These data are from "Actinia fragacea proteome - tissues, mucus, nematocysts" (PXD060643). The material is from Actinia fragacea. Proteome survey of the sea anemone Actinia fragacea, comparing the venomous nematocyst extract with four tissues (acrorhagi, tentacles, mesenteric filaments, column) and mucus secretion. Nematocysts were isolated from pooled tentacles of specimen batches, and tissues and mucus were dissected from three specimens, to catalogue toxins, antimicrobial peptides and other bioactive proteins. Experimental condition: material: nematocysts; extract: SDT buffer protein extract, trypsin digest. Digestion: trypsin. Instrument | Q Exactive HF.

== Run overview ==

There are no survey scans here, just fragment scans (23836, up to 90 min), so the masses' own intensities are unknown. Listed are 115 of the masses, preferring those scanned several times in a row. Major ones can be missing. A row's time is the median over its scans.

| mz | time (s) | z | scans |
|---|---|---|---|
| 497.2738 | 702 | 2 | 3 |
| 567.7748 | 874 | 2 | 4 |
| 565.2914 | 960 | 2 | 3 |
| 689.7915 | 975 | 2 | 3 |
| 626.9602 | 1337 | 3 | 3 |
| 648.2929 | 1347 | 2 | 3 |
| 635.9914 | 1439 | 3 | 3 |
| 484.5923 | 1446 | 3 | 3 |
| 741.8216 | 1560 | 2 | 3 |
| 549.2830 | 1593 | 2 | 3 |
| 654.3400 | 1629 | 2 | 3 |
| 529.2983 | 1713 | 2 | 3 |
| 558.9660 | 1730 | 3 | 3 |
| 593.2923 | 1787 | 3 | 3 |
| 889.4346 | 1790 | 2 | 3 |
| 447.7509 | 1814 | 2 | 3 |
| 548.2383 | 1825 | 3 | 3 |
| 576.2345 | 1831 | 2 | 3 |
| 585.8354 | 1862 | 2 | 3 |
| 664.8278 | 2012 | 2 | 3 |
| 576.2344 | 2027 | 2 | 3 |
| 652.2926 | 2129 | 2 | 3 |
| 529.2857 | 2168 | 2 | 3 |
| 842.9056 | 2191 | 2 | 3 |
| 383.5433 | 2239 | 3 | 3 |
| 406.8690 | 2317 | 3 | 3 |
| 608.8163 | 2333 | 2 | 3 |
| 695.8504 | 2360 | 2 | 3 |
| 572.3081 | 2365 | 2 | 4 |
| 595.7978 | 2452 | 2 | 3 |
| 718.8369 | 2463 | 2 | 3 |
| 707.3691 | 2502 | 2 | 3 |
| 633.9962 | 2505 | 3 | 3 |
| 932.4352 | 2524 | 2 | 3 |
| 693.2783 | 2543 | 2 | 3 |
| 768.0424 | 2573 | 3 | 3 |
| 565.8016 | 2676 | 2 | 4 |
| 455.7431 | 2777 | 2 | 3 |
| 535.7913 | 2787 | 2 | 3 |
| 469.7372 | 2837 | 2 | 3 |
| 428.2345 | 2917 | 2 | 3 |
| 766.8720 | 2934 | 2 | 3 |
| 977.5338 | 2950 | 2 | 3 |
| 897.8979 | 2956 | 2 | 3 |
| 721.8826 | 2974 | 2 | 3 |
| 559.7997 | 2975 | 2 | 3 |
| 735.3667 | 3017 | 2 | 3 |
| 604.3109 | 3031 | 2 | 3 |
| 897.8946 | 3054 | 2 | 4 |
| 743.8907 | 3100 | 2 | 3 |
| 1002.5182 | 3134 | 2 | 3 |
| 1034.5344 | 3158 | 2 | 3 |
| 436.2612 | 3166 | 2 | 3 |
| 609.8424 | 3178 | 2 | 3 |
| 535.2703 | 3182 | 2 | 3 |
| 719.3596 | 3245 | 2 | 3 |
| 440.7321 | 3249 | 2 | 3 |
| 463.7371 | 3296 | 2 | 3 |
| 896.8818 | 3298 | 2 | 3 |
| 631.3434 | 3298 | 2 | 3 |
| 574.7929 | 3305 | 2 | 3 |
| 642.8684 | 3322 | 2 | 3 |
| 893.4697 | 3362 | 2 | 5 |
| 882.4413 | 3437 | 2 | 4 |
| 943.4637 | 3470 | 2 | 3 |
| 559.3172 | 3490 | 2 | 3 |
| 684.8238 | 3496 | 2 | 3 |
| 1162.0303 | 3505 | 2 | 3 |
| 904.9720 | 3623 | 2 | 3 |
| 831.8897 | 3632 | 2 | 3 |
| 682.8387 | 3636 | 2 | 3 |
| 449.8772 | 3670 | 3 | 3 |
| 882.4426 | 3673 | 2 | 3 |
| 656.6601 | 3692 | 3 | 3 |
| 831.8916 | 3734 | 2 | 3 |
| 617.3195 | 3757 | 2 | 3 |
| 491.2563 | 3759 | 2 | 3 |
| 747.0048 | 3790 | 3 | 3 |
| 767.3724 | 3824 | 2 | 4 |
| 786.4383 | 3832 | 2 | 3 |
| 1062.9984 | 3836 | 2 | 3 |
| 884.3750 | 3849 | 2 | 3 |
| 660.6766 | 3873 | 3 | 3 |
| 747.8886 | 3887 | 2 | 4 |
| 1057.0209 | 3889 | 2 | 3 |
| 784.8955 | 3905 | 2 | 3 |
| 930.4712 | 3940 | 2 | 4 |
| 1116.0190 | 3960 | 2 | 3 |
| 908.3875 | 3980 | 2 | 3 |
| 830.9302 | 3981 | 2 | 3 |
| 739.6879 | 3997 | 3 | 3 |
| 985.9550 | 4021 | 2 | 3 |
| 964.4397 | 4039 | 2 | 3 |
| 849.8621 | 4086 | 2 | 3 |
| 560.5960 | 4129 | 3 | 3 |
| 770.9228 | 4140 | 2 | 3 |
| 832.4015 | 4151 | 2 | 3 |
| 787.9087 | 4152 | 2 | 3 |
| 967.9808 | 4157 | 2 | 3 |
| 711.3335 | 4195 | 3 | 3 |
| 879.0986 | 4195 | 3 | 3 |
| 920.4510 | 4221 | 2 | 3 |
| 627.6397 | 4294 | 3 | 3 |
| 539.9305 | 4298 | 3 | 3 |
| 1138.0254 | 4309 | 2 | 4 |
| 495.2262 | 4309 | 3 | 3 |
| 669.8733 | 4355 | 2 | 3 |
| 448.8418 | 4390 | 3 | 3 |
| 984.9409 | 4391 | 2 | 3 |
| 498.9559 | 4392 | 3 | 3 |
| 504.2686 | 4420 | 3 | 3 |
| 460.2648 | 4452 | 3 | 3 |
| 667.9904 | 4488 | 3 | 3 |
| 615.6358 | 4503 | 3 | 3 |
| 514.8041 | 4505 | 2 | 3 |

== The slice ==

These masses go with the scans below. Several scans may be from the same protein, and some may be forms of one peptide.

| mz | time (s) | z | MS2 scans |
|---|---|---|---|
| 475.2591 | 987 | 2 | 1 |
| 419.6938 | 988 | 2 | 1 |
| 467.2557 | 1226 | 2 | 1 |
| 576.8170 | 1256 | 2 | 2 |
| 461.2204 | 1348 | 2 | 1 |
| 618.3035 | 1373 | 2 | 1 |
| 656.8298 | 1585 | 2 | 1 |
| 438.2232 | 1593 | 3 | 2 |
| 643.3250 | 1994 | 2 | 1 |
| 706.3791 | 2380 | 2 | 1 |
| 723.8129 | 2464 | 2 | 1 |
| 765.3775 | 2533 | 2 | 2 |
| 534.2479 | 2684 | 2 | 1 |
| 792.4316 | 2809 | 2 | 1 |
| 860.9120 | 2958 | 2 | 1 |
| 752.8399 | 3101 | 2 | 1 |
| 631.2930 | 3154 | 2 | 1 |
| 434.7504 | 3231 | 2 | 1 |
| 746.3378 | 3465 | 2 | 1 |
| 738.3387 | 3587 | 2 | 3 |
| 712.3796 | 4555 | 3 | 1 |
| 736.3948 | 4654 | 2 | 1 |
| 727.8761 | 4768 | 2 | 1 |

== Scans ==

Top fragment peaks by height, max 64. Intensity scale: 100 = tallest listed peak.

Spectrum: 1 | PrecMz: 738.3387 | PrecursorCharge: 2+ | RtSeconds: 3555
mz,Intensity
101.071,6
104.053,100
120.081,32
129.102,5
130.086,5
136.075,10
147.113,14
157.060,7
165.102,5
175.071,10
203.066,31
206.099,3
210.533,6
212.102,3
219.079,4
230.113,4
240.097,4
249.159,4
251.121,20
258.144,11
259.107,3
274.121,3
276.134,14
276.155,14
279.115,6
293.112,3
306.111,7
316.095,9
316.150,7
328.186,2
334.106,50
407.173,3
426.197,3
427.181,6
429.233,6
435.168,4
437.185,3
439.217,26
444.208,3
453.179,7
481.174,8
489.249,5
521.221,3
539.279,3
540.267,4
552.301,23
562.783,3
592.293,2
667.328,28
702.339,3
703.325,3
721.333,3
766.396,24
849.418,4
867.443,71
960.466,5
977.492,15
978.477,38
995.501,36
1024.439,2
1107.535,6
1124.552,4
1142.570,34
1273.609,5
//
Marked peaks:
| m/z | ion |
|---|---|
| 147.113 | y1 +K |
| 276.155 | y2 +E |
| 439.217 | y3 +Y |
| 552.301 | y4 +L |
| 667.328 | y5 +D |
| 766.396 | y6 +V |
| 867.443 | y7 +T |
| 995.501 | y8 +Q |
| 1142.570 | y9 +F |
| 1273.609 | y10 +M |
| 203.066 | b2 +SD |
| 334.106 | b3 +M |
| 481.174 | b4 +F |
| 129.102 | y1-H2O |
| 130.086 | y1-NH3 |
| 258.144 | y2-H2O |
| 977.492 | y8-H2O |
| 978.477 | y8-NH3 |
| 489.249 | y8-H2O++ |
| 1124.552 | y9-H2O |
| 562.783 | y9-H2O++ |
| 316.095 | b3-H2O |
| 175.071 | a2 |
| 306.111 | a3 |
| 453.179 | a4 |
| 212.102 | int(QT-H2O) |
| 230.113 | int(QT) |
| 251.121 | int(MF-CO) |
| 276.134 | int(FQ) |
| 279.115 | int(MF) |
| 293.112 | int(YE) |
| 316.150 | int(TVD) |
| 328.186 | int(VDL) |
| 407.173 | int(MFQ) |
| 429.233 | int(TVDL) |
| 444.208 | int(QTVD) |
| 521.221 | int(DLYE) |
| 101.071 | imm(Q) |
| 104.053 | imm(M) |
| 120.081 | imm(F) |
| 136.075 | imm(Y) |
Match: SDMFQTVDLYEK
Confidence: 99%
Also possible: none close
Source protein: Transgelin (LOC116290234, A0A6P8HBT5, Actinia tenebrosa)

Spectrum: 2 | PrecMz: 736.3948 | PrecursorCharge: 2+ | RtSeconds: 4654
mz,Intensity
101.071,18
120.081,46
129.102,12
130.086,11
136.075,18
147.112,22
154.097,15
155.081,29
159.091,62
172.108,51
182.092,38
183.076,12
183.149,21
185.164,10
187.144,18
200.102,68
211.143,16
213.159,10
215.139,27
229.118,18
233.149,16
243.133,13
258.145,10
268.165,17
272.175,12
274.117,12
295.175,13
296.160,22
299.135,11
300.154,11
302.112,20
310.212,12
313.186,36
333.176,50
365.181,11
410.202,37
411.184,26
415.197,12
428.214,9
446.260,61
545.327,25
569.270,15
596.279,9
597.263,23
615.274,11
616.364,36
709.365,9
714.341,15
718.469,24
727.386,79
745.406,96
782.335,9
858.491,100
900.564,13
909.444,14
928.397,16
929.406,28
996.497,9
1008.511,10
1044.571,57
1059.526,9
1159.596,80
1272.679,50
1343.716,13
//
Marked peaks:
| m/z | ion |
|---|---|
| 147.112 | y1 +K |
| 333.176 | y3 +GE |
| 446.260 | y4 +L |
| 545.327 | y5 +V |
| 616.364 | y6 +A |
| 745.406 | y7 +E |
| 858.491 | y8 +I |
| 1044.571 | y9 +W |
| 1159.596 | y10 +D |
| 1272.679 | y11 +I |
| 1343.716 | y12 +A |
| 200.102 | b2 +QA |
| 313.186 | b3 +I |
| 428.214 | b4 +D |
| 129.102 | y1-H2O |
| 130.086 | y1-NH3 |
| 258.145 | y2-H2O |
| 182.092 | b2-H2O |
| 183.076 | b2-NH3 |
| 295.175 | b3-H2O |
| 296.160 | b3-NH3 |
| 410.202 | b4-H2O |
| 411.184 | b4-NH3 |
| 596.279 | b5-H2O |
| 597.263 | b5-NH3 |
| 709.365 | b6-H2O |
| 909.444 | b8-H2O |
| 1008.511 | b9-H2O |
| 101.071 | a1 |
| 172.108 | a2 |
| 185.164 | int(VL-CO) |
| 213.159 | int(VL) |
| 215.139 | int(IE-CO) |
| 229.118 | int(ID) |
| 243.133 | int(IE) |
| 274.117 | int(DW-CO) |
| 300.154 | int(AID) |
| 302.112 | int(DW) |
| 415.197 | int(IDW) |
| 159.091 | imm(W) |
Match: QAIDWIEAVLGEK
Confidence: 99%
Also possible: none close
Source protein: Transgelin (LOC116290234, A0A6P8HBT5, Actinia tenebrosa)

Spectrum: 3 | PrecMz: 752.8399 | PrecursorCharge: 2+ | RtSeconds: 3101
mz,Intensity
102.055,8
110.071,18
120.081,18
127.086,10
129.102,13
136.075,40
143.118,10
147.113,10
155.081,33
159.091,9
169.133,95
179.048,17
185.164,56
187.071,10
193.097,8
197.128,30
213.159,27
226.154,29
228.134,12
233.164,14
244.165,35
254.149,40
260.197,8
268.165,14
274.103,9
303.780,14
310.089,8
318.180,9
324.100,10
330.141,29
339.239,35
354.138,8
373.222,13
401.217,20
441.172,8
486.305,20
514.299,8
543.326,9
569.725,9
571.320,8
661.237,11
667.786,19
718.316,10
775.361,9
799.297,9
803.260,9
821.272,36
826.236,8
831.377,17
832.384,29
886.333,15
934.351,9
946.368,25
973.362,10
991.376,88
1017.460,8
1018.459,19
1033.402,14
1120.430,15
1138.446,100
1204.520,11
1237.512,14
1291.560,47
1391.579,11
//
Marked peaks:
| m/z | ion |
|---|---|
| 330.141 | y3 +HSS |
| 661.237 | y6 +DSE |
| 821.272 | y7 +C(+57.02) |
| 934.351 | y8 +I |
| 991.376 | y9 +G |
| 1138.446 | y10 +F |
| 569.725 | y10++ |
| 1237.512 | y11 +V |
| 667.786 | y12++ +P |
| 1391.579 | y13 +G |
| 268.165 | b3 +IGP |
| 514.299 | b5 +VF |
| 571.320 | b6 +G |
| 441.172 | y4-H2O |
| 803.260 | y7-H2O |
| 973.362 | y9-H2O |
| 1120.430 | y10-H2O |
| 143.118 | a2 |
| 486.305 | a5 |
| 543.326 | a6 |
| 254.149 | int(GPV) |
| 318.180 | int(FGI) |
| 354.138 | int(SEH) |
| 401.217 | int(GPVF) |
| 102.055 | imm(E) |
| 110.071 | imm(H) |
| 120.081 | imm(F) |
Match: IGPVFGIC(+57.02)DSEHSS
Confidence: 99%
Also possible: none close
Source protein: Brefeldin A-inhibited guanine nucleotide-exchange protein 1-like (LOC116287893, A0A6P8H241, Actinia tenebrosa)

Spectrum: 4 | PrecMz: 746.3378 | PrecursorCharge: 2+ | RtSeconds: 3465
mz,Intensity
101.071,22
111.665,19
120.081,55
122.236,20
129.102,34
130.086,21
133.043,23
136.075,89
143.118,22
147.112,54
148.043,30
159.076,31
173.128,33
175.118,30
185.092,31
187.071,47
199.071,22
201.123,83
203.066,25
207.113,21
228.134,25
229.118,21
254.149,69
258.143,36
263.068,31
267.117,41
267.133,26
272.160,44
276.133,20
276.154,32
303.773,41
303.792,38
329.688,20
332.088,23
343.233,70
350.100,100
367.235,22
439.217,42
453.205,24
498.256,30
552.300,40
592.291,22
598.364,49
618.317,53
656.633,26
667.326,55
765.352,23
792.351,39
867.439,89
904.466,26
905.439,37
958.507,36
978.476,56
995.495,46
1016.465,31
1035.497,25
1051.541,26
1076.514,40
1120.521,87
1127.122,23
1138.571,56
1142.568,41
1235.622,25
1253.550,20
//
Compared with scan 1, this peptide measures about 16.00 Da heavier. Recurring here: scan 1's y1, y2, y3, y4, y5, y7, y8 and y9. Shifted by that mass: scan 1's b3 to 350.100.
Marked peaks:
| m/z | ion |
|---|---|
| 147.112 | y1 +K |
| 276.154 | y2 +E |
| 439.217 | y3 +Y |
| 552.300 | y4 +L |
| 667.326 | y5 +D |
| 867.439 | y7 +TV |
| 995.495 | y8 +Q |
| 498.256 | y8++ |
| 1142.568 | y9 +F |
| 203.066 | b2 +SD |
| 350.100 | b3 +M(+15.99) |
| 129.102 | y1-H2O |
| 130.086 | y1-NH3 |
| 258.143 | y2-H2O |
| 978.476 | y8-NH3 |
| 332.088 | b3-H2O |
| 101.071 | imm(Q) |
| 120.081 | imm(F) |
| 136.075 | imm(Y) |
Match: SDM(+15.99)FQTVDLYEK
Confidence: 99%
Also possible: none close
Source protein: Transgelin (LOC116290234, A0A6P8HBT5, Actinia tenebrosa)

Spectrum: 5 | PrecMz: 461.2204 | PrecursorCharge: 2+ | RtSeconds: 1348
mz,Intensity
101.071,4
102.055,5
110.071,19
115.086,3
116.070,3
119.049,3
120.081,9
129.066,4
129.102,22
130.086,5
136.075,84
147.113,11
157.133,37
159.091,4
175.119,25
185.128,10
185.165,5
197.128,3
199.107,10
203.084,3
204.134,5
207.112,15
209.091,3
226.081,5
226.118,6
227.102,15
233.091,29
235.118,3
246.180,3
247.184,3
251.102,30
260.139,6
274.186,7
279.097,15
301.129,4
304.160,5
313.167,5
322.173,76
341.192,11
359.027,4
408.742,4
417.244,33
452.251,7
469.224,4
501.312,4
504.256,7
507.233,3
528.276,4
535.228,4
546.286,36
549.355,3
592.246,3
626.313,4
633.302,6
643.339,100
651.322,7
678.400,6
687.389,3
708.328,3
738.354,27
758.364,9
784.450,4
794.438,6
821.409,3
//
Marked peaks:
| m/z | ion |
|---|---|
| 175.119 | y1 +R |
| 304.160 | y2 +E |
| 417.244 | y3 +L |
| 546.286 | y4 +E |
| 643.339 | y5 +P |
| 322.173 | y5++ |
| 758.364 | y6 +D |
| 279.097 | b2 +YD |
| 528.276 | y4-H2O |
| 626.313 | y5-NH3 |
| 313.167 | y5-H2O++ |
| 251.102 | a2 |
| 199.107 | int(PE-CO) |
| 209.091 | int(PE-H2O) |
| 227.102 | int(PE) |
| 469.224 | int(PELE) |
| 102.055 | imm(E) |
| 136.075 | imm(Y) |
Match: YDPELER
Confidence: 99%
Also possible: none close
Source protein: Transgelin (LOC116290234, A0A6P8HBT5, Actinia tenebrosa)

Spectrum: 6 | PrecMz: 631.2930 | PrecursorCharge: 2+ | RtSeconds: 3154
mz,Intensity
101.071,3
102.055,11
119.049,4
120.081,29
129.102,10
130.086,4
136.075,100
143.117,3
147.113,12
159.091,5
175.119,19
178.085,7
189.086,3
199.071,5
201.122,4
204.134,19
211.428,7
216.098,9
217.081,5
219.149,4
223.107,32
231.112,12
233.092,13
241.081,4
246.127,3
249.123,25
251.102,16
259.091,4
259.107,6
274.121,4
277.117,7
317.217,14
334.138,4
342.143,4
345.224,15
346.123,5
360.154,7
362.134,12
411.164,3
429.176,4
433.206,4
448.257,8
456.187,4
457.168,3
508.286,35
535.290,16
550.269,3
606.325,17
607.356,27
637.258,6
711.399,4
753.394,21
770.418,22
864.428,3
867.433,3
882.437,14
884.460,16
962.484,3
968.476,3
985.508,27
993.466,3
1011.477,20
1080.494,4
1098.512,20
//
Marked peaks:
| m/z | ion |
|---|---|
| 147.113 | y1 +K |
| 204.134 | y2 +G |
| 317.217 | y3 +L |
| 448.257 | y4 +M |
| 535.290 | y5 +S |
| 606.325 | y6 +A |
| 753.394 | y7 +F |
| 882.437 | y8 +E |
| 1011.477 | y9 +E |
| 1098.512 | y10 +S |
| 251.102 | b2 +YS |
| 129.102 | y1-H2O |
| 130.086 | y1-NH3 |
| 864.428 | y8-H2O |
| 433.206 | y8-NH3++ |
| 993.466 | y9-H2O |
| 1080.494 | y10-H2O |
| 233.092 | b2-H2O |
| 362.134 | b3-H2O |
| 223.107 | a2 |
| 189.086 | int(SE-CO) |
| 199.071 | int(SE-H2O) |
| 217.081 | int(SE) |
| 241.081 | int(EE-H2O) |
| 249.123 | int(EF-CO) |
| 259.091 | int(EE) |
| 259.107 | int(EF-H2O) |
| 277.117 | int(EF) |
| 346.123 | int(SEE) |
| 102.055 | imm(E) |
| 120.081 | imm(F) |
| 136.075 | imm(Y) |
Match: YSEEFASMLGK
Confidence: 99%
Also possible: none close
Source protein: Dual serine/threonine and tyrosine protein kinase (LOC116307807, A0A6P8J227, Actinia tenebrosa)

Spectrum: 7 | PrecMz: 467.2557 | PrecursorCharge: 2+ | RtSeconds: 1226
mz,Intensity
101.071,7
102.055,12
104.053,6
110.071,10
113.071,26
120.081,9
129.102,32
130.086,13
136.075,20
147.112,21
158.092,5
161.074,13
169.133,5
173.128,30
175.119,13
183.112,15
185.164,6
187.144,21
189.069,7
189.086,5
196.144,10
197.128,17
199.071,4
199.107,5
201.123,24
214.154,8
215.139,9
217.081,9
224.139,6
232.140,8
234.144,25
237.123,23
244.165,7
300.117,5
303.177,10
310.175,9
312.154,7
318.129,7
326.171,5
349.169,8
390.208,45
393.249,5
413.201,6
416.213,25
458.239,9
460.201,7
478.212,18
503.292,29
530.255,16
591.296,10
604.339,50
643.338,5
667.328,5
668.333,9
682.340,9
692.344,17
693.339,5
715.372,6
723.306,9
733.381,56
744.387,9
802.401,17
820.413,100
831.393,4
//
Marked peaks:
| m/z | ion |
|---|---|
| 175.119 | y1 +R |
| 232.140 | y2 +G |
| 303.177 | y3 +A |
| 390.208 | y4 +S |
| 503.292 | y5 +L |
| 604.339 | y6 +T |
| 733.381 | y7 +E |
| 820.413 | y8 +S |
| 201.123 | b2 +IS |
| 158.092 | y1-NH3 |
| 715.372 | y7-H2O |
| 802.401 | y8-H2O |
| 183.112 | b2-H2O |
| 312.154 | b3-H2O |
| 413.201 | b4-H2O |
| 173.128 | a2 |
| 187.144 | int(TL-CO) |
| 189.086 | int(SE-CO) |
| 197.128 | int(TL-H2O) |
| 199.071 | int(SE-H2O) |
| 215.139 | int(TL) |
| 217.081 | int(SE) |
| 300.117 | int(SET-H2O) |
| 318.129 | int(SET) |
| 102.055 | imm(E) |
Match: ISETLSAGR
Confidence: 99%
Also possible: none close
Source protein: Actin-related protein 3 (LOC116306201, A0A6P8J1Y2, Actinia tenebrosa)

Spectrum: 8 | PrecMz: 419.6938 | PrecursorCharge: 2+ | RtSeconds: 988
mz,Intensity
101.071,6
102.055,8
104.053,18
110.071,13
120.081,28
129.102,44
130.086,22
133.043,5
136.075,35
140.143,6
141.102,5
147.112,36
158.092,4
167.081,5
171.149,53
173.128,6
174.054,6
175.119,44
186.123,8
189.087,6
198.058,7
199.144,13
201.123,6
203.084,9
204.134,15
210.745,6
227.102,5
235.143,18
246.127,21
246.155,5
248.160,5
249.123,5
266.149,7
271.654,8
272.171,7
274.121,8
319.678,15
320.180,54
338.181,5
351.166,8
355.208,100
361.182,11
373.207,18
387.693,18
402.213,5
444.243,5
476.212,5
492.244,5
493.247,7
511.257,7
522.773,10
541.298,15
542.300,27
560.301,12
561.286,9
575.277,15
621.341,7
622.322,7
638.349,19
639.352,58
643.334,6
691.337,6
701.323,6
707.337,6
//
Marked peaks:
| m/z | ion |
|---|---|
| 147.112 | y1 +K |
| 204.134 | y2 +G |
| 560.301 | y5 +ENI |
| 707.337 | y6 +M(+15.99) |
| 129.102 | y1-H2O |
| 130.086 | y1-NH3 |
| 186.123 | y2-H2O |
| 542.300 | y5-H2O |
| 271.654 | y5-H2O++ |
| 387.693 | precursor-CH4SO++ |
| 102.055 | imm(E) |
| 104.053 | imm(M) |
Match: MM(+15.99)ENIGK
Confidence: 50%
Also possible: M(+15.99)MENIGK (40%)
These differ only in where the modification sits.
Source protein: Transgelin (LOC116290234, A0A6P8HBT5, Actinia tenebrosa)
Likely also present: VVPPAPEK, charge 2, m/z 418.75; its peaks: b2 199.144, y3 373.207, y4 444.243, y5 541.298, y6 638.349

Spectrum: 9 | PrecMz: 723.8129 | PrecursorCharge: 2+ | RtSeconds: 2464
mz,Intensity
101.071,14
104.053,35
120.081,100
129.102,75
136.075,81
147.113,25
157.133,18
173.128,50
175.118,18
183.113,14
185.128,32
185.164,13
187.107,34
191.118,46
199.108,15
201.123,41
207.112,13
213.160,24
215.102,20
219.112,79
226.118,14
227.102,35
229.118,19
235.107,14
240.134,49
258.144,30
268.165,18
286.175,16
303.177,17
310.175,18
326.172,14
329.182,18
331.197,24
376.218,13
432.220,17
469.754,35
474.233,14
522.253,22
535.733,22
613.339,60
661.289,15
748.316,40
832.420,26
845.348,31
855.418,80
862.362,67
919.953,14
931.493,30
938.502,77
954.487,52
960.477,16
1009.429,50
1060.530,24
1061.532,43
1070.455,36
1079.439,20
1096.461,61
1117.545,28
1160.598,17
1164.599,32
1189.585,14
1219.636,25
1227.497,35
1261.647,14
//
Marked peaks:
| m/z | ion |
|---|---|
| 175.118 | y1 +R |
| 303.177 | y2 +Q |
| 432.220 | y3 +E |
| 661.289 | y5 +ND |
| 748.316 | y6 +S |
| 862.362 | y7 +N |
| 1009.429 | y8 +F |
| 1096.461 | y9 +S |
| 1227.497 | y10 +M |
| 219.112 | b2 +FA |
| 1079.439 | y9-NH3 |
| 191.118 | a2 |
| 101.071 | imm(Q) |
| 104.053 | imm(M) |
| 120.081 | imm(F) |
Match: FAMSFNSNDEQR picked at isotope +1
Confidence: 99%
Also possible: none close
Source protein: Brefeldin A-inhibited guanine nucleotide-exchange protein 1-like (LOC116287893, A0A6P8H241, Actinia tenebrosa)

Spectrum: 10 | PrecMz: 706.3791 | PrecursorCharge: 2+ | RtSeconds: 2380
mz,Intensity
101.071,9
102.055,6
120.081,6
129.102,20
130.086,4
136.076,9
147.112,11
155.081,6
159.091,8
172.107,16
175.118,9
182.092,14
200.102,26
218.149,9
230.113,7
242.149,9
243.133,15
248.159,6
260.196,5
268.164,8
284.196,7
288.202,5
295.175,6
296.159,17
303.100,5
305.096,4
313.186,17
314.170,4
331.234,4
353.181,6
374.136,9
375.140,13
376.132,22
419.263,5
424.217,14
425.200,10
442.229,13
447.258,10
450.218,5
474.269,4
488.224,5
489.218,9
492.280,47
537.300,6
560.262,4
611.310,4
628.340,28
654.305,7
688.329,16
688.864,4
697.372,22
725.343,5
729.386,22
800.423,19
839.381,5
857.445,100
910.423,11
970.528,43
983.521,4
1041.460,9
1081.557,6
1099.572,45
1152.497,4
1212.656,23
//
Marked peaks:
| m/z | ion |
|---|---|
| 175.118 | y1 +R |
| 628.340 | y5 |
| 729.386 | y6 +T |
| 800.423 | y7 +A |
| 857.445 | y8 +G |
| 970.528 | y9 +L |
| 1099.572 | y10 +E |
| 1212.656 | y11 +I |
| 200.102 | b2 +QA |
| 313.186 | b3 +I |
| 442.229 | b4 +E |
| 611.310 | y5-NH3 |
| 1081.557 | y10-H2O |
| 182.092 | b2-H2O |
| 295.175 | b3-H2O |
| 296.159 | b3-NH3 |
| 424.217 | b4-H2O |
| 425.200 | b4-NH3 |
| 537.300 | b5-H2O |
| 101.071 | a1 |
| 172.107 | a2 |
| 697.372 | precursor-H2O++ |
| 230.113 | int(GAT) |
| 242.149 | int(LGA) |
| 243.133 | int(IE) |
| 314.170 | int(AIE) |
| 102.055 | imm(E) |
Match: QAIELGATPVQER
Confidence: 99%
Also possible: none close
Source protein: Brefeldin A-inhibited guanine nucleotide-exchange protein 1-like (LOC116287893, A0A6P8H241, Actinia tenebrosa)

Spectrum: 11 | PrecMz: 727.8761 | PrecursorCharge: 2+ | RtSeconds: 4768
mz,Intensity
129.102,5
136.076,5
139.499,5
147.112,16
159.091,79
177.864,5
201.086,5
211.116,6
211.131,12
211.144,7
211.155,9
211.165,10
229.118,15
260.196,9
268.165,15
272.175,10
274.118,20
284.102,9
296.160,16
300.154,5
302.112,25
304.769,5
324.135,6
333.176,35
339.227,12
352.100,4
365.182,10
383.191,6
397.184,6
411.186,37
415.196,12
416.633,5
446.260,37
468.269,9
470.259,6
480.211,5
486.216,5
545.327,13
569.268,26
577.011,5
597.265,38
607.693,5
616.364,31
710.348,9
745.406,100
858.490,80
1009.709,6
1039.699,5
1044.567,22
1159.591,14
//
Against scan 2, the neutral mass is about 17.04 Da lighter. Shared peaks include that scan's y3, y4, y5, y6, y7, y8, y9 and y10. Shifted by that mass: scan 2's b4 to 411.186.
Marked peaks:
| m/z | ion |
|---|---|
| 147.112 | y1 +K |
| 333.176 | y3 +GE |
| 446.260 | y4 +L |
| 545.327 | y5 +V |
| 616.364 | y6 +A |
| 745.406 | y7 +E |
| 858.490 | y8 +I |
| 1044.567 | y9 +W |
| 1159.591 | y10 +D |
| 296.160 | b3 +(-17.03)-QAI |
| 411.186 | b4 +D |
| 597.265 | b5 +W |
| 710.348 | b6 +I |
| 129.102 | y1-H2O |
| 268.165 | a3 |
| 383.191 | a4 |
| 569.268 | a5 |
| 201.086 | int(EA) |
| 229.118 | int(ID) |
| 274.118 | int(DW-CO) |
| 300.154 | int(AID) |
| 302.112 | int(DW) |
| 415.196 | int(IDW) |
| 159.091 | imm(W) |
Match: (-17.03)-QAIDWIEAVLGEK
Confidence: 90%
Also possible: none close
Source protein: Transgelin (LOC116290234, A0A6P8HBT5, Actinia tenebrosa)

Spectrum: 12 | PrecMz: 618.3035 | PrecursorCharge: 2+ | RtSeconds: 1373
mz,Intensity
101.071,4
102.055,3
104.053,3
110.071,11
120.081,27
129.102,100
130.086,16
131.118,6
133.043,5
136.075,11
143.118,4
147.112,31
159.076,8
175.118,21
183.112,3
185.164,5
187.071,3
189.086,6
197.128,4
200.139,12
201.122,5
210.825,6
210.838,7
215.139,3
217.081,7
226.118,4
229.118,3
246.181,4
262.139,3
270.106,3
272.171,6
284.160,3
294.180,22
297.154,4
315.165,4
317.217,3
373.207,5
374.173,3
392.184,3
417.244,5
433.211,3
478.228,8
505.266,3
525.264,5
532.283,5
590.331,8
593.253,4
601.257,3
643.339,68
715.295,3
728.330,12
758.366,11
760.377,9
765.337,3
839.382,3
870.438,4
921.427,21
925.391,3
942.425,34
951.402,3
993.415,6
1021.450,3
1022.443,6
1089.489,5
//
Relative to scan 5, this peptide measures about 314.17 Da heavier. Shared peaks include that scan's y1, y3, y5 and y6. Shifted by that mass: scan 5's b2 to 593.253 (b5 here).
Marked peaks:
| m/z | ion |
|---|---|
| 175.118 | y1 +R |
| 417.244 | y3 +LE |
| 643.339 | y5 +PE |
| 758.366 | y6 +D |
| 921.427 | y7 +Y |
| 525.264 | y8++ +K |
| 187.071 | b2 +DA |
| 315.165 | b3 +K |
| 478.228 | b4 +Y |
| 593.253 | b5 +D |
| 297.154 | b3-H2O |
| 159.076 | a2 |
| 102.055 | imm(E) |
| 136.075 | imm(Y) |
Match: DAKYDPELER
Confidence: 80%
Also possible: something else (20%)
Source protein: Transgelin (LOC116290234, A0A6P8HBT5, Actinia tenebrosa), if the peptide is right

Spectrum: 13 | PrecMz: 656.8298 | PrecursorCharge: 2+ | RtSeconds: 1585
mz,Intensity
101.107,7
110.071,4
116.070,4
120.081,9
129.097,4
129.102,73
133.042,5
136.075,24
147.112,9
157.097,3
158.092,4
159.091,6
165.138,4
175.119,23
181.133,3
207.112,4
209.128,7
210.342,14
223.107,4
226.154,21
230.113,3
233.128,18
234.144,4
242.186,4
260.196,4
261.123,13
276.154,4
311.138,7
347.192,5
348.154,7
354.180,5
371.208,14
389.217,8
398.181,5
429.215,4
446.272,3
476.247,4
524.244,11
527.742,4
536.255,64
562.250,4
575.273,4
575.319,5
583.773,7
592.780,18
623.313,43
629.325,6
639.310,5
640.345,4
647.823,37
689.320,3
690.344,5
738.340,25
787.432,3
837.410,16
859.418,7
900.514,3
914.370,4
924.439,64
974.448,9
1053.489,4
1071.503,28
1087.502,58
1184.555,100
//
Marked peaks:
| m/z | ion |
|---|---|
| 175.119 | y1 +R |
| 524.244 | y4 +GYE |
| 623.313 | y5 +V |
| 738.340 | y6 +D |
| 837.410 | y7 +V |
| 924.439 | y8 +S |
| 1087.502 | y9 +Y |
| 1184.555 | y10 +P |
| 592.780 | y10++ |
| 226.154 | b2 +KP |
| 389.217 | b3 +Y |
| 476.247 | b4 +S |
| 575.319 | b5 +V |
| 690.344 | b6 +D |
| 158.092 | y1-NH3 |
| 583.773 | y10-H2O++ |
| 209.128 | b2-NH3 |
| 371.208 | b3-H2O |
| 101.107 | a1 |
| 647.823 | precursor-H2O++ |
| 129.102 | int(VG-CO) |
| 157.097 | int(VG) |
| 233.128 | int(PY-CO) |
| 261.123 | int(PY) |
| 348.154 | int(PYS) |
| 562.250 | int(PYSVD) |
| 136.075 | imm(Y) |
Match: KPYSVDVGYER
Confidence: 99%
Also possible: none close
Source protein: Actin-related protein 3 (LOC116306201, A0A6P8J1Y2, Actinia tenebrosa)

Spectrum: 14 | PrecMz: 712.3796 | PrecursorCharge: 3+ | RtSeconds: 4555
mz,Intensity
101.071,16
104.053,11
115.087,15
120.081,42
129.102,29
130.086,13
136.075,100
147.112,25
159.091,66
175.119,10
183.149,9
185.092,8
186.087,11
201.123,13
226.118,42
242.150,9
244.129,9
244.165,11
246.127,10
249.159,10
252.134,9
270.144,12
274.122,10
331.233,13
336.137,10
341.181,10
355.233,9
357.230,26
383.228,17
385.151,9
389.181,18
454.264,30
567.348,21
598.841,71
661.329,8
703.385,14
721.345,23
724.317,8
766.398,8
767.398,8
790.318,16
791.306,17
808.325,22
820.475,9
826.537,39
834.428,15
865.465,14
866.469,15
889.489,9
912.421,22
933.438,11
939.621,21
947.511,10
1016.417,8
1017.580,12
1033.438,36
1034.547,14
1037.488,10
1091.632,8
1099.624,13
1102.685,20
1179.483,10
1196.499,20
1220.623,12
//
Marked peaks:
| m/z | ion |
|---|---|
| 147.112 | y1 +K |
| 331.233 | y3 +AI |
| 357.230 | y7++ |
| 826.537 | y8 +I |
| 939.621 | y9 +I |
| 1102.685 | y10 +Y |
| 336.137 | b3 +MGF |
| 808.325 | b8 |
| 1033.438 | b10 +PQ |
| 1196.499 | b11 +Y |
| 129.102 | y1-H2O |
| 130.086 | y1-NH3 |
| 790.318 | b8-H2O |
| 791.306 | b8-NH3 |
| 1016.417 | b10-NH3 |
| 1179.483 | b11-NH3 |
| 252.134 | int(PTA-H2O) |
| 270.144 | int(PTA) |
| 383.228 | int(IPTA) |
| 389.181 | int(PQY) |
| 454.264 | int(PTAIA) |
| 567.348 | int(PTAIAI) |
| 101.071 | imm(Q) |
| 104.053 | imm(M) |
| 120.081 | imm(F) |
| 136.075 | imm(Y) |
Match: MGFAGNTEPQYIIPTAIAIK
Confidence: 90%
Also possible: none close
Source protein: Actin-related protein 3 (LOC116306201, A0A6P8J1Y2, Actinia tenebrosa)

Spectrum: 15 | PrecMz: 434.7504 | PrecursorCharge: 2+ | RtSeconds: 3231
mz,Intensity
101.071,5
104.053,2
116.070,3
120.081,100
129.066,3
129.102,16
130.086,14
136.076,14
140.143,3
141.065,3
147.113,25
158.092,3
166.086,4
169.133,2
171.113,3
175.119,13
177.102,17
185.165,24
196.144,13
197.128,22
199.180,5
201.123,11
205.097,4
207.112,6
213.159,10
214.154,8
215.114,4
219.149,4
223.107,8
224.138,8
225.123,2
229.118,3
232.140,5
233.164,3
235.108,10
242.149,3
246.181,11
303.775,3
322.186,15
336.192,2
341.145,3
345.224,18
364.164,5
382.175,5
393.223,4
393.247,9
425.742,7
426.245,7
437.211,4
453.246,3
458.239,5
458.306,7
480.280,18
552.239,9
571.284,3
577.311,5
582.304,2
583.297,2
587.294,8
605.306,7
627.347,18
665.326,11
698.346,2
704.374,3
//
Marked peaks:
| m/z | ion |
|---|---|
| 147.113 | y1 +K |
| 246.181 | y2 +V |
| 393.247 | y3 +F |
| 480.280 | y4 +S |
| 627.347 | y5 +F |
| 242.149 | b2 +QL |
| 129.102 | y1-H2O |
| 130.086 | y1-NH3 |
| 224.138 | b2-H2O |
| 225.123 | b2-NH3 |
| 458.239 | b4-H2O |
| 605.306 | b5-H2O |
| 704.374 | b6-H2O |
| 101.071 | a1 |
| 214.154 | a2 |
| 425.742 | precursor-H2O++ |
| 207.112 | int(FS-CO) |
| 235.108 | int(FS) |
| 364.164 | int(FSF-H2O) |
| 382.175 | int(FSF) |
| 120.081 | imm(F) |
Match: QLFSFVK
Confidence: 99%
Also possible: none close
Source protein: Brefeldin A-inhibited guanine nucleotide-exchange protein 1-like (LOC116287893, A0A6P8H241, Actinia tenebrosa)

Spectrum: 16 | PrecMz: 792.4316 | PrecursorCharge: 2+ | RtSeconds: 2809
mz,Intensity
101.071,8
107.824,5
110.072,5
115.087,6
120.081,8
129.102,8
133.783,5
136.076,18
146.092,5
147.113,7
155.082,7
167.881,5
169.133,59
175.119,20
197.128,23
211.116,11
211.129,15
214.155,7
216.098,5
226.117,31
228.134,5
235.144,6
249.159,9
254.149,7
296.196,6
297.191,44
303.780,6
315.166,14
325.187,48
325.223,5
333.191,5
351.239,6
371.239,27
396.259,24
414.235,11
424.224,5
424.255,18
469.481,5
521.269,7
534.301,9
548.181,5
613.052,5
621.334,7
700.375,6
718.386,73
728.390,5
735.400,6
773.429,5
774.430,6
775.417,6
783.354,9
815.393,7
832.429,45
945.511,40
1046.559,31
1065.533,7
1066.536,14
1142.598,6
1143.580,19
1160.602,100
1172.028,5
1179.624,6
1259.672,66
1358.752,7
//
Marked peaks:
| m/z | ion |
|---|---|
| 175.119 | y1 +R |
| 371.239 | y3 +PV |
| 534.301 | y4 +Y |
| 621.334 | y5 +S |
| 718.386 | y6 +P |
| 832.429 | y7 +N |
| 945.511 | y8 +L |
| 1046.559 | y9 +T |
| 1160.602 | y10 +N |
| 1259.672 | y11 +V |
| 226.117 | b3 +AGP |
| 325.187 | b4 +V |
| 424.255 | b5 +V |
| 700.375 | y6-H2O |
| 1142.598 | y10-H2O |
| 1143.580 | y10-NH3 |
| 521.269 | b6-NH3 |
| 735.400 | b8-NH3 |
| 101.071 | a2 |
| 297.191 | a4 |
| 396.259 | a5 |
| 155.082 | int(GP) |
| 169.133 | int(PV-CO) |
| 197.128 | int(PV) |
| 216.098 | int(NT) |
| 228.134 | int(LN) |
| 254.149 | int(GPV) |
| 296.196 | int(PVV) |
| 315.166 | int(VNT) |
| 414.235 | int(VVNT) |
| 136.076 | imm(Y) |
Match: AGPVVNTLNPSYPVR
Confidence: 99%
Also possible: none close
Source protein: Brefeldin A-inhibited guanine nucleotide-exchange protein 1-like (LOC116287893, A0A6P8H241, Actinia tenebrosa)

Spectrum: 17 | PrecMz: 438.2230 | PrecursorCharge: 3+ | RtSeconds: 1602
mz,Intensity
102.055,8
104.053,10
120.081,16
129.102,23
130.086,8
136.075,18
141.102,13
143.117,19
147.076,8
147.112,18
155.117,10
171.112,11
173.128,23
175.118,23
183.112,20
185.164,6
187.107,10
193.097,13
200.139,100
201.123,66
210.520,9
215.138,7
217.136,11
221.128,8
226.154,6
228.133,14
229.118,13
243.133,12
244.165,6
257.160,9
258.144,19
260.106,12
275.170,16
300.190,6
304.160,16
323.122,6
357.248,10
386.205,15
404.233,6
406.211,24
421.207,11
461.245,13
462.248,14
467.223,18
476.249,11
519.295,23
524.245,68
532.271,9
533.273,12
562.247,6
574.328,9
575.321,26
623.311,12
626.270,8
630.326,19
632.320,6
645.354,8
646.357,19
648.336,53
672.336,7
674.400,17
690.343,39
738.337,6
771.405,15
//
Same neutral mass as scan 13, in a different charge state and at about the same time. Recurring here: that scan's b2, b4, b5, b6, y1, y4, y5 and y6.
Marked peaks:
| m/z | ion |
|---|---|
| 175.118 | y1 +R |
| 304.160 | y2 +E |
| 467.223 | y3 +Y |
| 524.245 | y4 +G |
| 623.311 | y5 +V |
| 738.337 | y6 +D |
| 226.154 | b2 +KP |
| 476.249 | b4 +YS |
| 575.321 | b5 +V |
| 690.343 | b6 +D |
| 672.336 | b6-H2O |
| 771.405 | b7-H2O |
| 386.205 | b7-H2O++ |
| 562.247 | int(PYSVD) |
| 102.055 | imm(E) |
| 136.075 | imm(Y) |
Match: KPYSVDVGYER
Confidence: 99%
Also possible: none close
Source protein: Actin-related protein 3 (LOC116306201, A0A6P8J1Y2, Actinia tenebrosa)

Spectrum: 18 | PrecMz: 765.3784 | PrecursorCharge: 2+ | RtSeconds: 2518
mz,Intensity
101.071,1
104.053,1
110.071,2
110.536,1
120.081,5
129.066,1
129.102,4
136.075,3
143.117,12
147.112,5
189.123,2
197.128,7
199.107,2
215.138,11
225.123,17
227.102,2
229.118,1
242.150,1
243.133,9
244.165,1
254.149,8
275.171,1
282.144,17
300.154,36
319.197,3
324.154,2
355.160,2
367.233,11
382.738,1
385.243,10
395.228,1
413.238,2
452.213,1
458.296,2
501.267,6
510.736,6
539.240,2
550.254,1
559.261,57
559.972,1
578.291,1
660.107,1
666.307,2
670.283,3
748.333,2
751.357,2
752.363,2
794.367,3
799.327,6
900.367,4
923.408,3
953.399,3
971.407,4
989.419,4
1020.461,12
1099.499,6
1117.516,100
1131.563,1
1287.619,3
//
Marked peaks:
| m/z | ion |
|---|---|
| 147.112 | y1 +K |
| 319.197 | y3 +TA |
| 666.307 | y6 +SME |
| 794.367 | y7 +Q |
| 923.408 | y8 +E |
| 1020.461 | y9 +P |
| 510.736 | y9++ |
| 1117.516 | y10 +P |
| 559.261 | y10++ |
| 1287.619 | y12 +GI |
| 243.133 | b2 +EI |
| 300.154 | b3 +G |
| 413.238 | b4 +I |
| 129.102 | y1-H2O |
| 1099.499 | y10-H2O |
| 550.254 | y10-H2O++ |
| 225.123 | b2-H2O |
| 282.144 | b3-H2O |
| 395.228 | b4-H2O |
| 215.138 | a2 |
| 385.243 | a4 |
| 199.107 | int(PE-CO) |
| 227.102 | int(PE) |
| 324.154 | int(PPE) |
| 355.160 | int(PEQ) |
| 452.213 | int(PPEQ) |
| 539.240 | int(PPEQS) |
| 670.283 | int(PPEQSM) |
| 101.071 | imm(Q) |
| 104.053 | imm(M) |
Match: EIGIPPEQSMETAK
Confidence: 99%
Also possible: none close
Source protein: Actin-related protein 3 (LOC116306201, A0A6P8J1Y2, Actinia tenebrosa)

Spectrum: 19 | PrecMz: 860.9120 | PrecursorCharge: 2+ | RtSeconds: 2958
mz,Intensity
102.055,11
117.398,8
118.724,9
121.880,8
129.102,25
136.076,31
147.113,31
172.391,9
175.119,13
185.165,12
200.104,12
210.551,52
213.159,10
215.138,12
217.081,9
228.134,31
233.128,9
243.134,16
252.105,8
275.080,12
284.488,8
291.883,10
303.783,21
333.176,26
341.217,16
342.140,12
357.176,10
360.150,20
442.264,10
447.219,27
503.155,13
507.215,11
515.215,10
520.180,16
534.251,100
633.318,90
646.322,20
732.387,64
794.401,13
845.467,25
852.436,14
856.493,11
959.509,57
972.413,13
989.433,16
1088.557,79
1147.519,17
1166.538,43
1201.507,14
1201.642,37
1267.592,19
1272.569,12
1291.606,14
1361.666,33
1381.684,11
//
Marked peaks:
| m/z | ion |
|---|---|
| 147.113 | y1 +K |
| 333.176 | y3 +GE |
| 447.219 | y4 +N |
| 534.251 | y5 +S |
| 633.318 | y6 +V |
| 732.387 | y7 +V |
| 845.467 | y8 +L |
| 959.509 | y9 +N |
| 1088.557 | y10 +E |
| 1201.642 | y11 +L |
| 1361.666 | y12 +C(+57.02) |
| 360.150 | b4 |
| 520.180 | b5 +C(+57.02) |
| 989.433 | b9 |
| 129.102 | y1-H2O |
| 342.140 | b4-H2O |
| 503.155 | b5-NH3 |
| 972.413 | b9-NH3 |
| 185.165 | int(LV-CO) |
| 213.159 | int(LV) |
| 215.138 | int(LE-CO) |
| 228.134 | int(NL) |
| 243.134 | int(LE) |
| 275.080 | int(NC(+57.02)) |
| 357.176 | int(LEN) |
| 102.055 | imm(E) |
Match: SGTNC(+57.02)LENLVVSNGEK
Confidence: 99%
Also possible: none close
Source protein: Brefeldin A-inhibited guanine nucleotide-exchange protein 1-like (LOC116287893, A0A6P8H241, Actinia tenebrosa)

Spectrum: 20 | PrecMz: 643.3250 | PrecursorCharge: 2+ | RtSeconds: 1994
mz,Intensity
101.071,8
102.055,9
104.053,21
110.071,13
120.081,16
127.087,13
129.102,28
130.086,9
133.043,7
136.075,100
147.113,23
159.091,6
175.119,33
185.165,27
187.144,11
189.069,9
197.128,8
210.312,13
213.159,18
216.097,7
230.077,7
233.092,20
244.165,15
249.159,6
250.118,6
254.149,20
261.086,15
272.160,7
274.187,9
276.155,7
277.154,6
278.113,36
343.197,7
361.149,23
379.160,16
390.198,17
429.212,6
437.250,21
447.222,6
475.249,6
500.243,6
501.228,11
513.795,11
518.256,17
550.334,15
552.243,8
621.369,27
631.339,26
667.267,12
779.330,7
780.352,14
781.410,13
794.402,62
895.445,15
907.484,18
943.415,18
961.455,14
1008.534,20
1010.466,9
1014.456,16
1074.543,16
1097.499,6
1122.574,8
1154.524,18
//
Marked peaks:
| m/z | ion |
|---|---|
| 147.113 | y1 +K |
| 276.155 | y2 +E |
| 390.198 | y3 +N |
| 518.256 | y4 +Q |
| 631.339 | y5 +L |
| 794.402 | y6 +Y |
| 907.484 | y7 +I |
| 1008.534 | y8 +T |
| 1122.574 | y9 +N |
| 278.113 | b2 +YN |
| 379.160 | b3 +T |
| 129.102 | y1-H2O |
| 130.086 | y1-NH3 |
| 500.243 | y4-H2O |
| 501.228 | y4-NH3 |
| 261.086 | b2-NH3 |
| 361.149 | b3-H2O |
| 250.118 | a2 |
| 216.097 | int(NT) |
| 249.159 | int(IY-CO) |
| 277.154 | int(IY) |
| 101.071 | imm(Q) |
| 102.055 | imm(E) |
| 136.075 | imm(Y) |
Match: YNTIYLQNEK
Confidence: 99%
Also possible: none close
Source protein: Brefeldin A-inhibited guanine nucleotide-exchange protein 1-like (LOC116287893, A0A6P8H241, Actinia tenebrosa)
Likely also present: MGSDNC(+57.02)ALYVR, charge 2, m/z 643.29; its peaks: y1 175.119, b2 189.069, y2 274.187, y3 437.250, y4 550.334, y5 621.369, y7 895.445, y8 1010.466, y9 1097.499, y10 1154.524

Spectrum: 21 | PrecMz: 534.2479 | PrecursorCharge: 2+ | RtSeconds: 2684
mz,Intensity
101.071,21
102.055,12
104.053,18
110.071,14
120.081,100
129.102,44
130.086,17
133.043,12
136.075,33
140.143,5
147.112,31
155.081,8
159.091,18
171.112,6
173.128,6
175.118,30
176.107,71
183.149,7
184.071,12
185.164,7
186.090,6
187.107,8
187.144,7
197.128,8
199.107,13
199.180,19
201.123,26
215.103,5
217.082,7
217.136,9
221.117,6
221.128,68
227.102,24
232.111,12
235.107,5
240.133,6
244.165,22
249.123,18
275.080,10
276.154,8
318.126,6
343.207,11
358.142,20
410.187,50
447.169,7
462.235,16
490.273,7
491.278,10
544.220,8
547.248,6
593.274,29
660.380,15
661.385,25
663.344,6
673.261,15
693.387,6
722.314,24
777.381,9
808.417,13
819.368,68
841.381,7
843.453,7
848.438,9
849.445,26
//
Marked peaks:
| m/z | ion |
|---|---|
| 147.112 | y1 +K |
| 276.154 | y2 +E |
| 462.235 | y3 +W |
| 593.274 | y4 +M |
| 722.314 | y5 +E |
| 819.368 | y6 +P |
| 410.187 | y6++ |
| 249.123 | b2 +FT |
| 129.102 | y1-H2O |
| 130.086 | y1-NH3 |
| 221.128 | a2 |
| 171.112 | int(TP-CO) |
| 199.107 | int(TP) |
| 227.102 | int(PE) |
| 318.126 | int(MW) |
| 358.142 | int(PEM) |
| 447.169 | int(EMW) |
| 544.220 | int(PEMW) |
| 673.261 | int(PEMWE) |
| 102.055 | imm(E) |
| 104.053 | imm(M) |
| 120.081 | imm(F) |
| 159.091 | imm(W) |
Match: FTPEMWEK
Confidence: 99%
Also possible: none close
Source protein: Brefeldin A-inhibited guanine nucleotide-exchange protein 1-like (LOC116287893, A0A6P8H241, Actinia tenebrosa)

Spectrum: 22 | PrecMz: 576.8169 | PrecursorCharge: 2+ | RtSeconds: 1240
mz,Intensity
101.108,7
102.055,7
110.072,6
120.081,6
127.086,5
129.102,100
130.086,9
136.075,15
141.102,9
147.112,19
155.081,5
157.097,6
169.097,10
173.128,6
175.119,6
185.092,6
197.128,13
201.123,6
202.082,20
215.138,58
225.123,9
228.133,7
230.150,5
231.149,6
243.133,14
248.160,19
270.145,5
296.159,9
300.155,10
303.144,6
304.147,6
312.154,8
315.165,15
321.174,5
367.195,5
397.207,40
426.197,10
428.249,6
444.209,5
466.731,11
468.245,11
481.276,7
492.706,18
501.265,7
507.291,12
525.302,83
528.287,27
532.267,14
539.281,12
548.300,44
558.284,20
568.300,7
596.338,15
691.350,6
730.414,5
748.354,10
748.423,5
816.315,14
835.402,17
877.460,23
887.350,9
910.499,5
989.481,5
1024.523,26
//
Marked peaks:
| m/z | ion |
|---|---|
| 147.112 | y1 +K |
| 248.160 | y2 +T |
| 548.300 | y5 +NSV |
| 748.423 | y7 +SI |
| 877.460 | y8 +E |
| 1024.523 | y9 +F |
| 129.102 | y1-H2O |
| 130.086 | y1-NH3 |
| 230.150 | y2-H2O |
| 730.414 | y7-H2O |
| 989.481 | b9-NH3 |
| 101.108 | a1 |
| 568.300 | precursor-NH3++ |
| 102.055 | imm(E) |
| 120.081 | imm(F) |
Match: KFESINSVTK
Confidence: 99%
Also possible: none close
Source protein: Actin-related protein 3 (LOC116306201, A0A6P8J1Y2, Actinia tenebrosa)

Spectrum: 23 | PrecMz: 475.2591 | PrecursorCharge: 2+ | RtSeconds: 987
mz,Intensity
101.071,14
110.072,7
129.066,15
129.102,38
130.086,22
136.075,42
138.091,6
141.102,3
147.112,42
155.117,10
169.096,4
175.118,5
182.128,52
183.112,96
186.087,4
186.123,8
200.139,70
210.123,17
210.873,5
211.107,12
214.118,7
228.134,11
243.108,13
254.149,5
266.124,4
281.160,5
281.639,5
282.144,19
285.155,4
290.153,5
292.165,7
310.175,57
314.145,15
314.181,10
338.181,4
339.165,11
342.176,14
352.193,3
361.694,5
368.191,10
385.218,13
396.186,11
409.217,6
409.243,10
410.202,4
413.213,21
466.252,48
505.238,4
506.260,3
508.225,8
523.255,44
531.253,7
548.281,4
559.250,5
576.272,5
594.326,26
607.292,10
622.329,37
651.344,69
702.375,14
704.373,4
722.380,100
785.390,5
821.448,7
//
Marked peaks:
| m/z | ion |
|---|---|
| 147.112 | y1 +K |
| 310.175 | y2 +Y |
| 409.243 | y3 +V |
| 594.326 | y5 +AN |
| 651.344 | y6 +G |
| 722.380 | y7 +A |
| 361.694 | y7++ |
| 821.448 | y8 +V |
| 228.134 | b2 +QV |
| 129.102 | y1-H2O |
| 130.086 | y1-NH3 |
| 292.165 | y2-H2O |
| 506.260 | y4-NH3 |
| 210.123 | b2-H2O |
| 211.107 | b2-NH3 |
| 281.160 | b3-H2O |
| 282.144 | b3-NH3 |
| 338.181 | b4-H2O |
| 339.165 | b4-NH3 |
| 409.217 | b5-H2O |
| 410.202 | b5-NH3 |
| 523.255 | b6-H2O |
| 622.329 | b7-H2O |
| 785.390 | b8-H2O |
| 101.071 | a1 |
| 200.139 | a2 |
| 466.252 | precursor-H2O++ |
| 129.066 | int(AG) |
| 186.087 | int(AN) |
| 186.123 | int(NV-CO) |
| 214.118 | int(NV) |
| 243.108 | int(GAN) |
| 285.155 | int(ANV) |
| 314.145 | int(AGAN) |
| 342.176 | int(GANV) |
| 136.075 | imm(Y) |
Match: QVAGANVYK
Confidence: 99%
Also possible: none close
Source protein: Transgelin (LOC116290234, A0A6P8HBT5, Actinia tenebrosa)

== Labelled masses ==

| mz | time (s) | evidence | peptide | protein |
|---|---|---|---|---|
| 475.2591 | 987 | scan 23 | QVAGANVYK | Transgelin (A0A6P8HBT5) |
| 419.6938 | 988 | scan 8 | MM(+15.99)ENIGK (site uncertain) | Transgelin (A0A6P8HBT5) |
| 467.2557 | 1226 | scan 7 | ISETLSAGR | Actin-related protein 3 (A0A6P8J1Y2) |
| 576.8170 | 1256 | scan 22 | KFESINSVTK | Actin-related protein 3 (A0A6P8J1Y2) |
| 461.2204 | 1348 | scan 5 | YDPELER | Transgelin (A0A6P8HBT5) |
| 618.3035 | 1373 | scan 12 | DAKYDPELER (uncertain) | Transgelin (A0A6P8HBT5), if the peptide is right |
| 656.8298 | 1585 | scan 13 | KPYSVDVGYER | Actin-related protein 3 (A0A6P8J1Y2) |
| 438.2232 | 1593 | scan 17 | KPYSVDVGYER | Actin-related protein 3 (A0A6P8J1Y2) |
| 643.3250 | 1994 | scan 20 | YNTIYLQNEK | Brefeldin A-inhibited guanine nucleotide-exchange protein 1-like (A0A6P8H241) |
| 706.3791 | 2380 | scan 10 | QAIELGATPVQER | Brefeldin A-inhibited guanine nucleotide-exchange protein 1-like (A0A6P8H241) |
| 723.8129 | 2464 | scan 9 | FAMSFNSNDEQR picked at isotope +1 | Brefeldin A-inhibited guanine nucleotide-exchange protein 1-like (A0A6P8H241) |
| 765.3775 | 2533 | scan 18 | EIGIPPEQSMETAK | Actin-related protein 3 (A0A6P8J1Y2) |
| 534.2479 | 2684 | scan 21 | FTPEMWEK | Brefeldin A-inhibited guanine nucleotide-exchange protein 1-like (A0A6P8H241) |
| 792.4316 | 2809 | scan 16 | AGPVVNTLNPSYPVR | Brefeldin A-inhibited guanine nucleotide-exchange protein 1-like (A0A6P8H241) |
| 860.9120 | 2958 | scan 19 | SGTNC(+57.02)LENLVVSNGEK | Brefeldin A-inhibited guanine nucleotide-exchange protein 1-like (A0A6P8H241) |
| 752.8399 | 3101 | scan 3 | IGPVFGIC(+57.02)DSEHSS | Brefeldin A-inhibited guanine nucleotide-exchange protein 1-like (A0A6P8H241) |
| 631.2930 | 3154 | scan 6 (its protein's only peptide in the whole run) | YSEEFASMLGK | Dual serine/threonine and tyrosine protein kinase (A0A6P8J227) (rests on one peptide) |
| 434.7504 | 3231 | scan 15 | QLFSFVK | Brefeldin A-inhibited guanine nucleotide-exchange protein 1-like (A0A6P8H241) |
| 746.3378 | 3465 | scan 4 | SDM(+15.99)FQTVDLYEK | Transgelin (A0A6P8HBT5) |
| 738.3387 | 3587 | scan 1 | SDMFQTVDLYEK | Transgelin (A0A6P8HBT5) |
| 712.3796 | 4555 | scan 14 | MGFAGNTEPQYIIPTAIAIK | Actin-related protein 3 (A0A6P8J1Y2) |
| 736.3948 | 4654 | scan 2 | QAIDWIEAVLGEK | Transgelin (A0A6P8HBT5) |
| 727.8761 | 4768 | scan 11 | (-17.03)-QAIDWIEAVLGEK | Transgelin (A0A6P8HBT5) |

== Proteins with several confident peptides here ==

- Scans 1, 2, 4, 5, 8, 11 and 23: 5 peptides of Transgelin (LOC116290234, A0A6P8HBT5, Actinia tenebrosa). These scans cover residues 22-41, 84-90, 103-114 and 187-195 of its 195 residues. Scan 12 may belong here too.
- Scans 3, 9, 10, 15, 16, 19, 20 and 21: 8 peptides of Brefeldin A-inhibited guanine nucleotide-exchange protein 1-like (LOC116287893, A0A6P8H241, Actinia tenebrosa). These scans cover residues 701-713, 1004-1013, 1173-1187, 1606-1629, 1800-1806, 1814-1825 and 1952-1965 of its 1965 residues.
- Scans 7, 13, 14, 17, 18 and 22: 5 peptides of Actin-related protein 3 (LOC116306201, A0A6P8J1Y2, Actinia tenebrosa). These scans cover residues 19-38, 212-225, 255-275 and 349-357 of its 418 residues.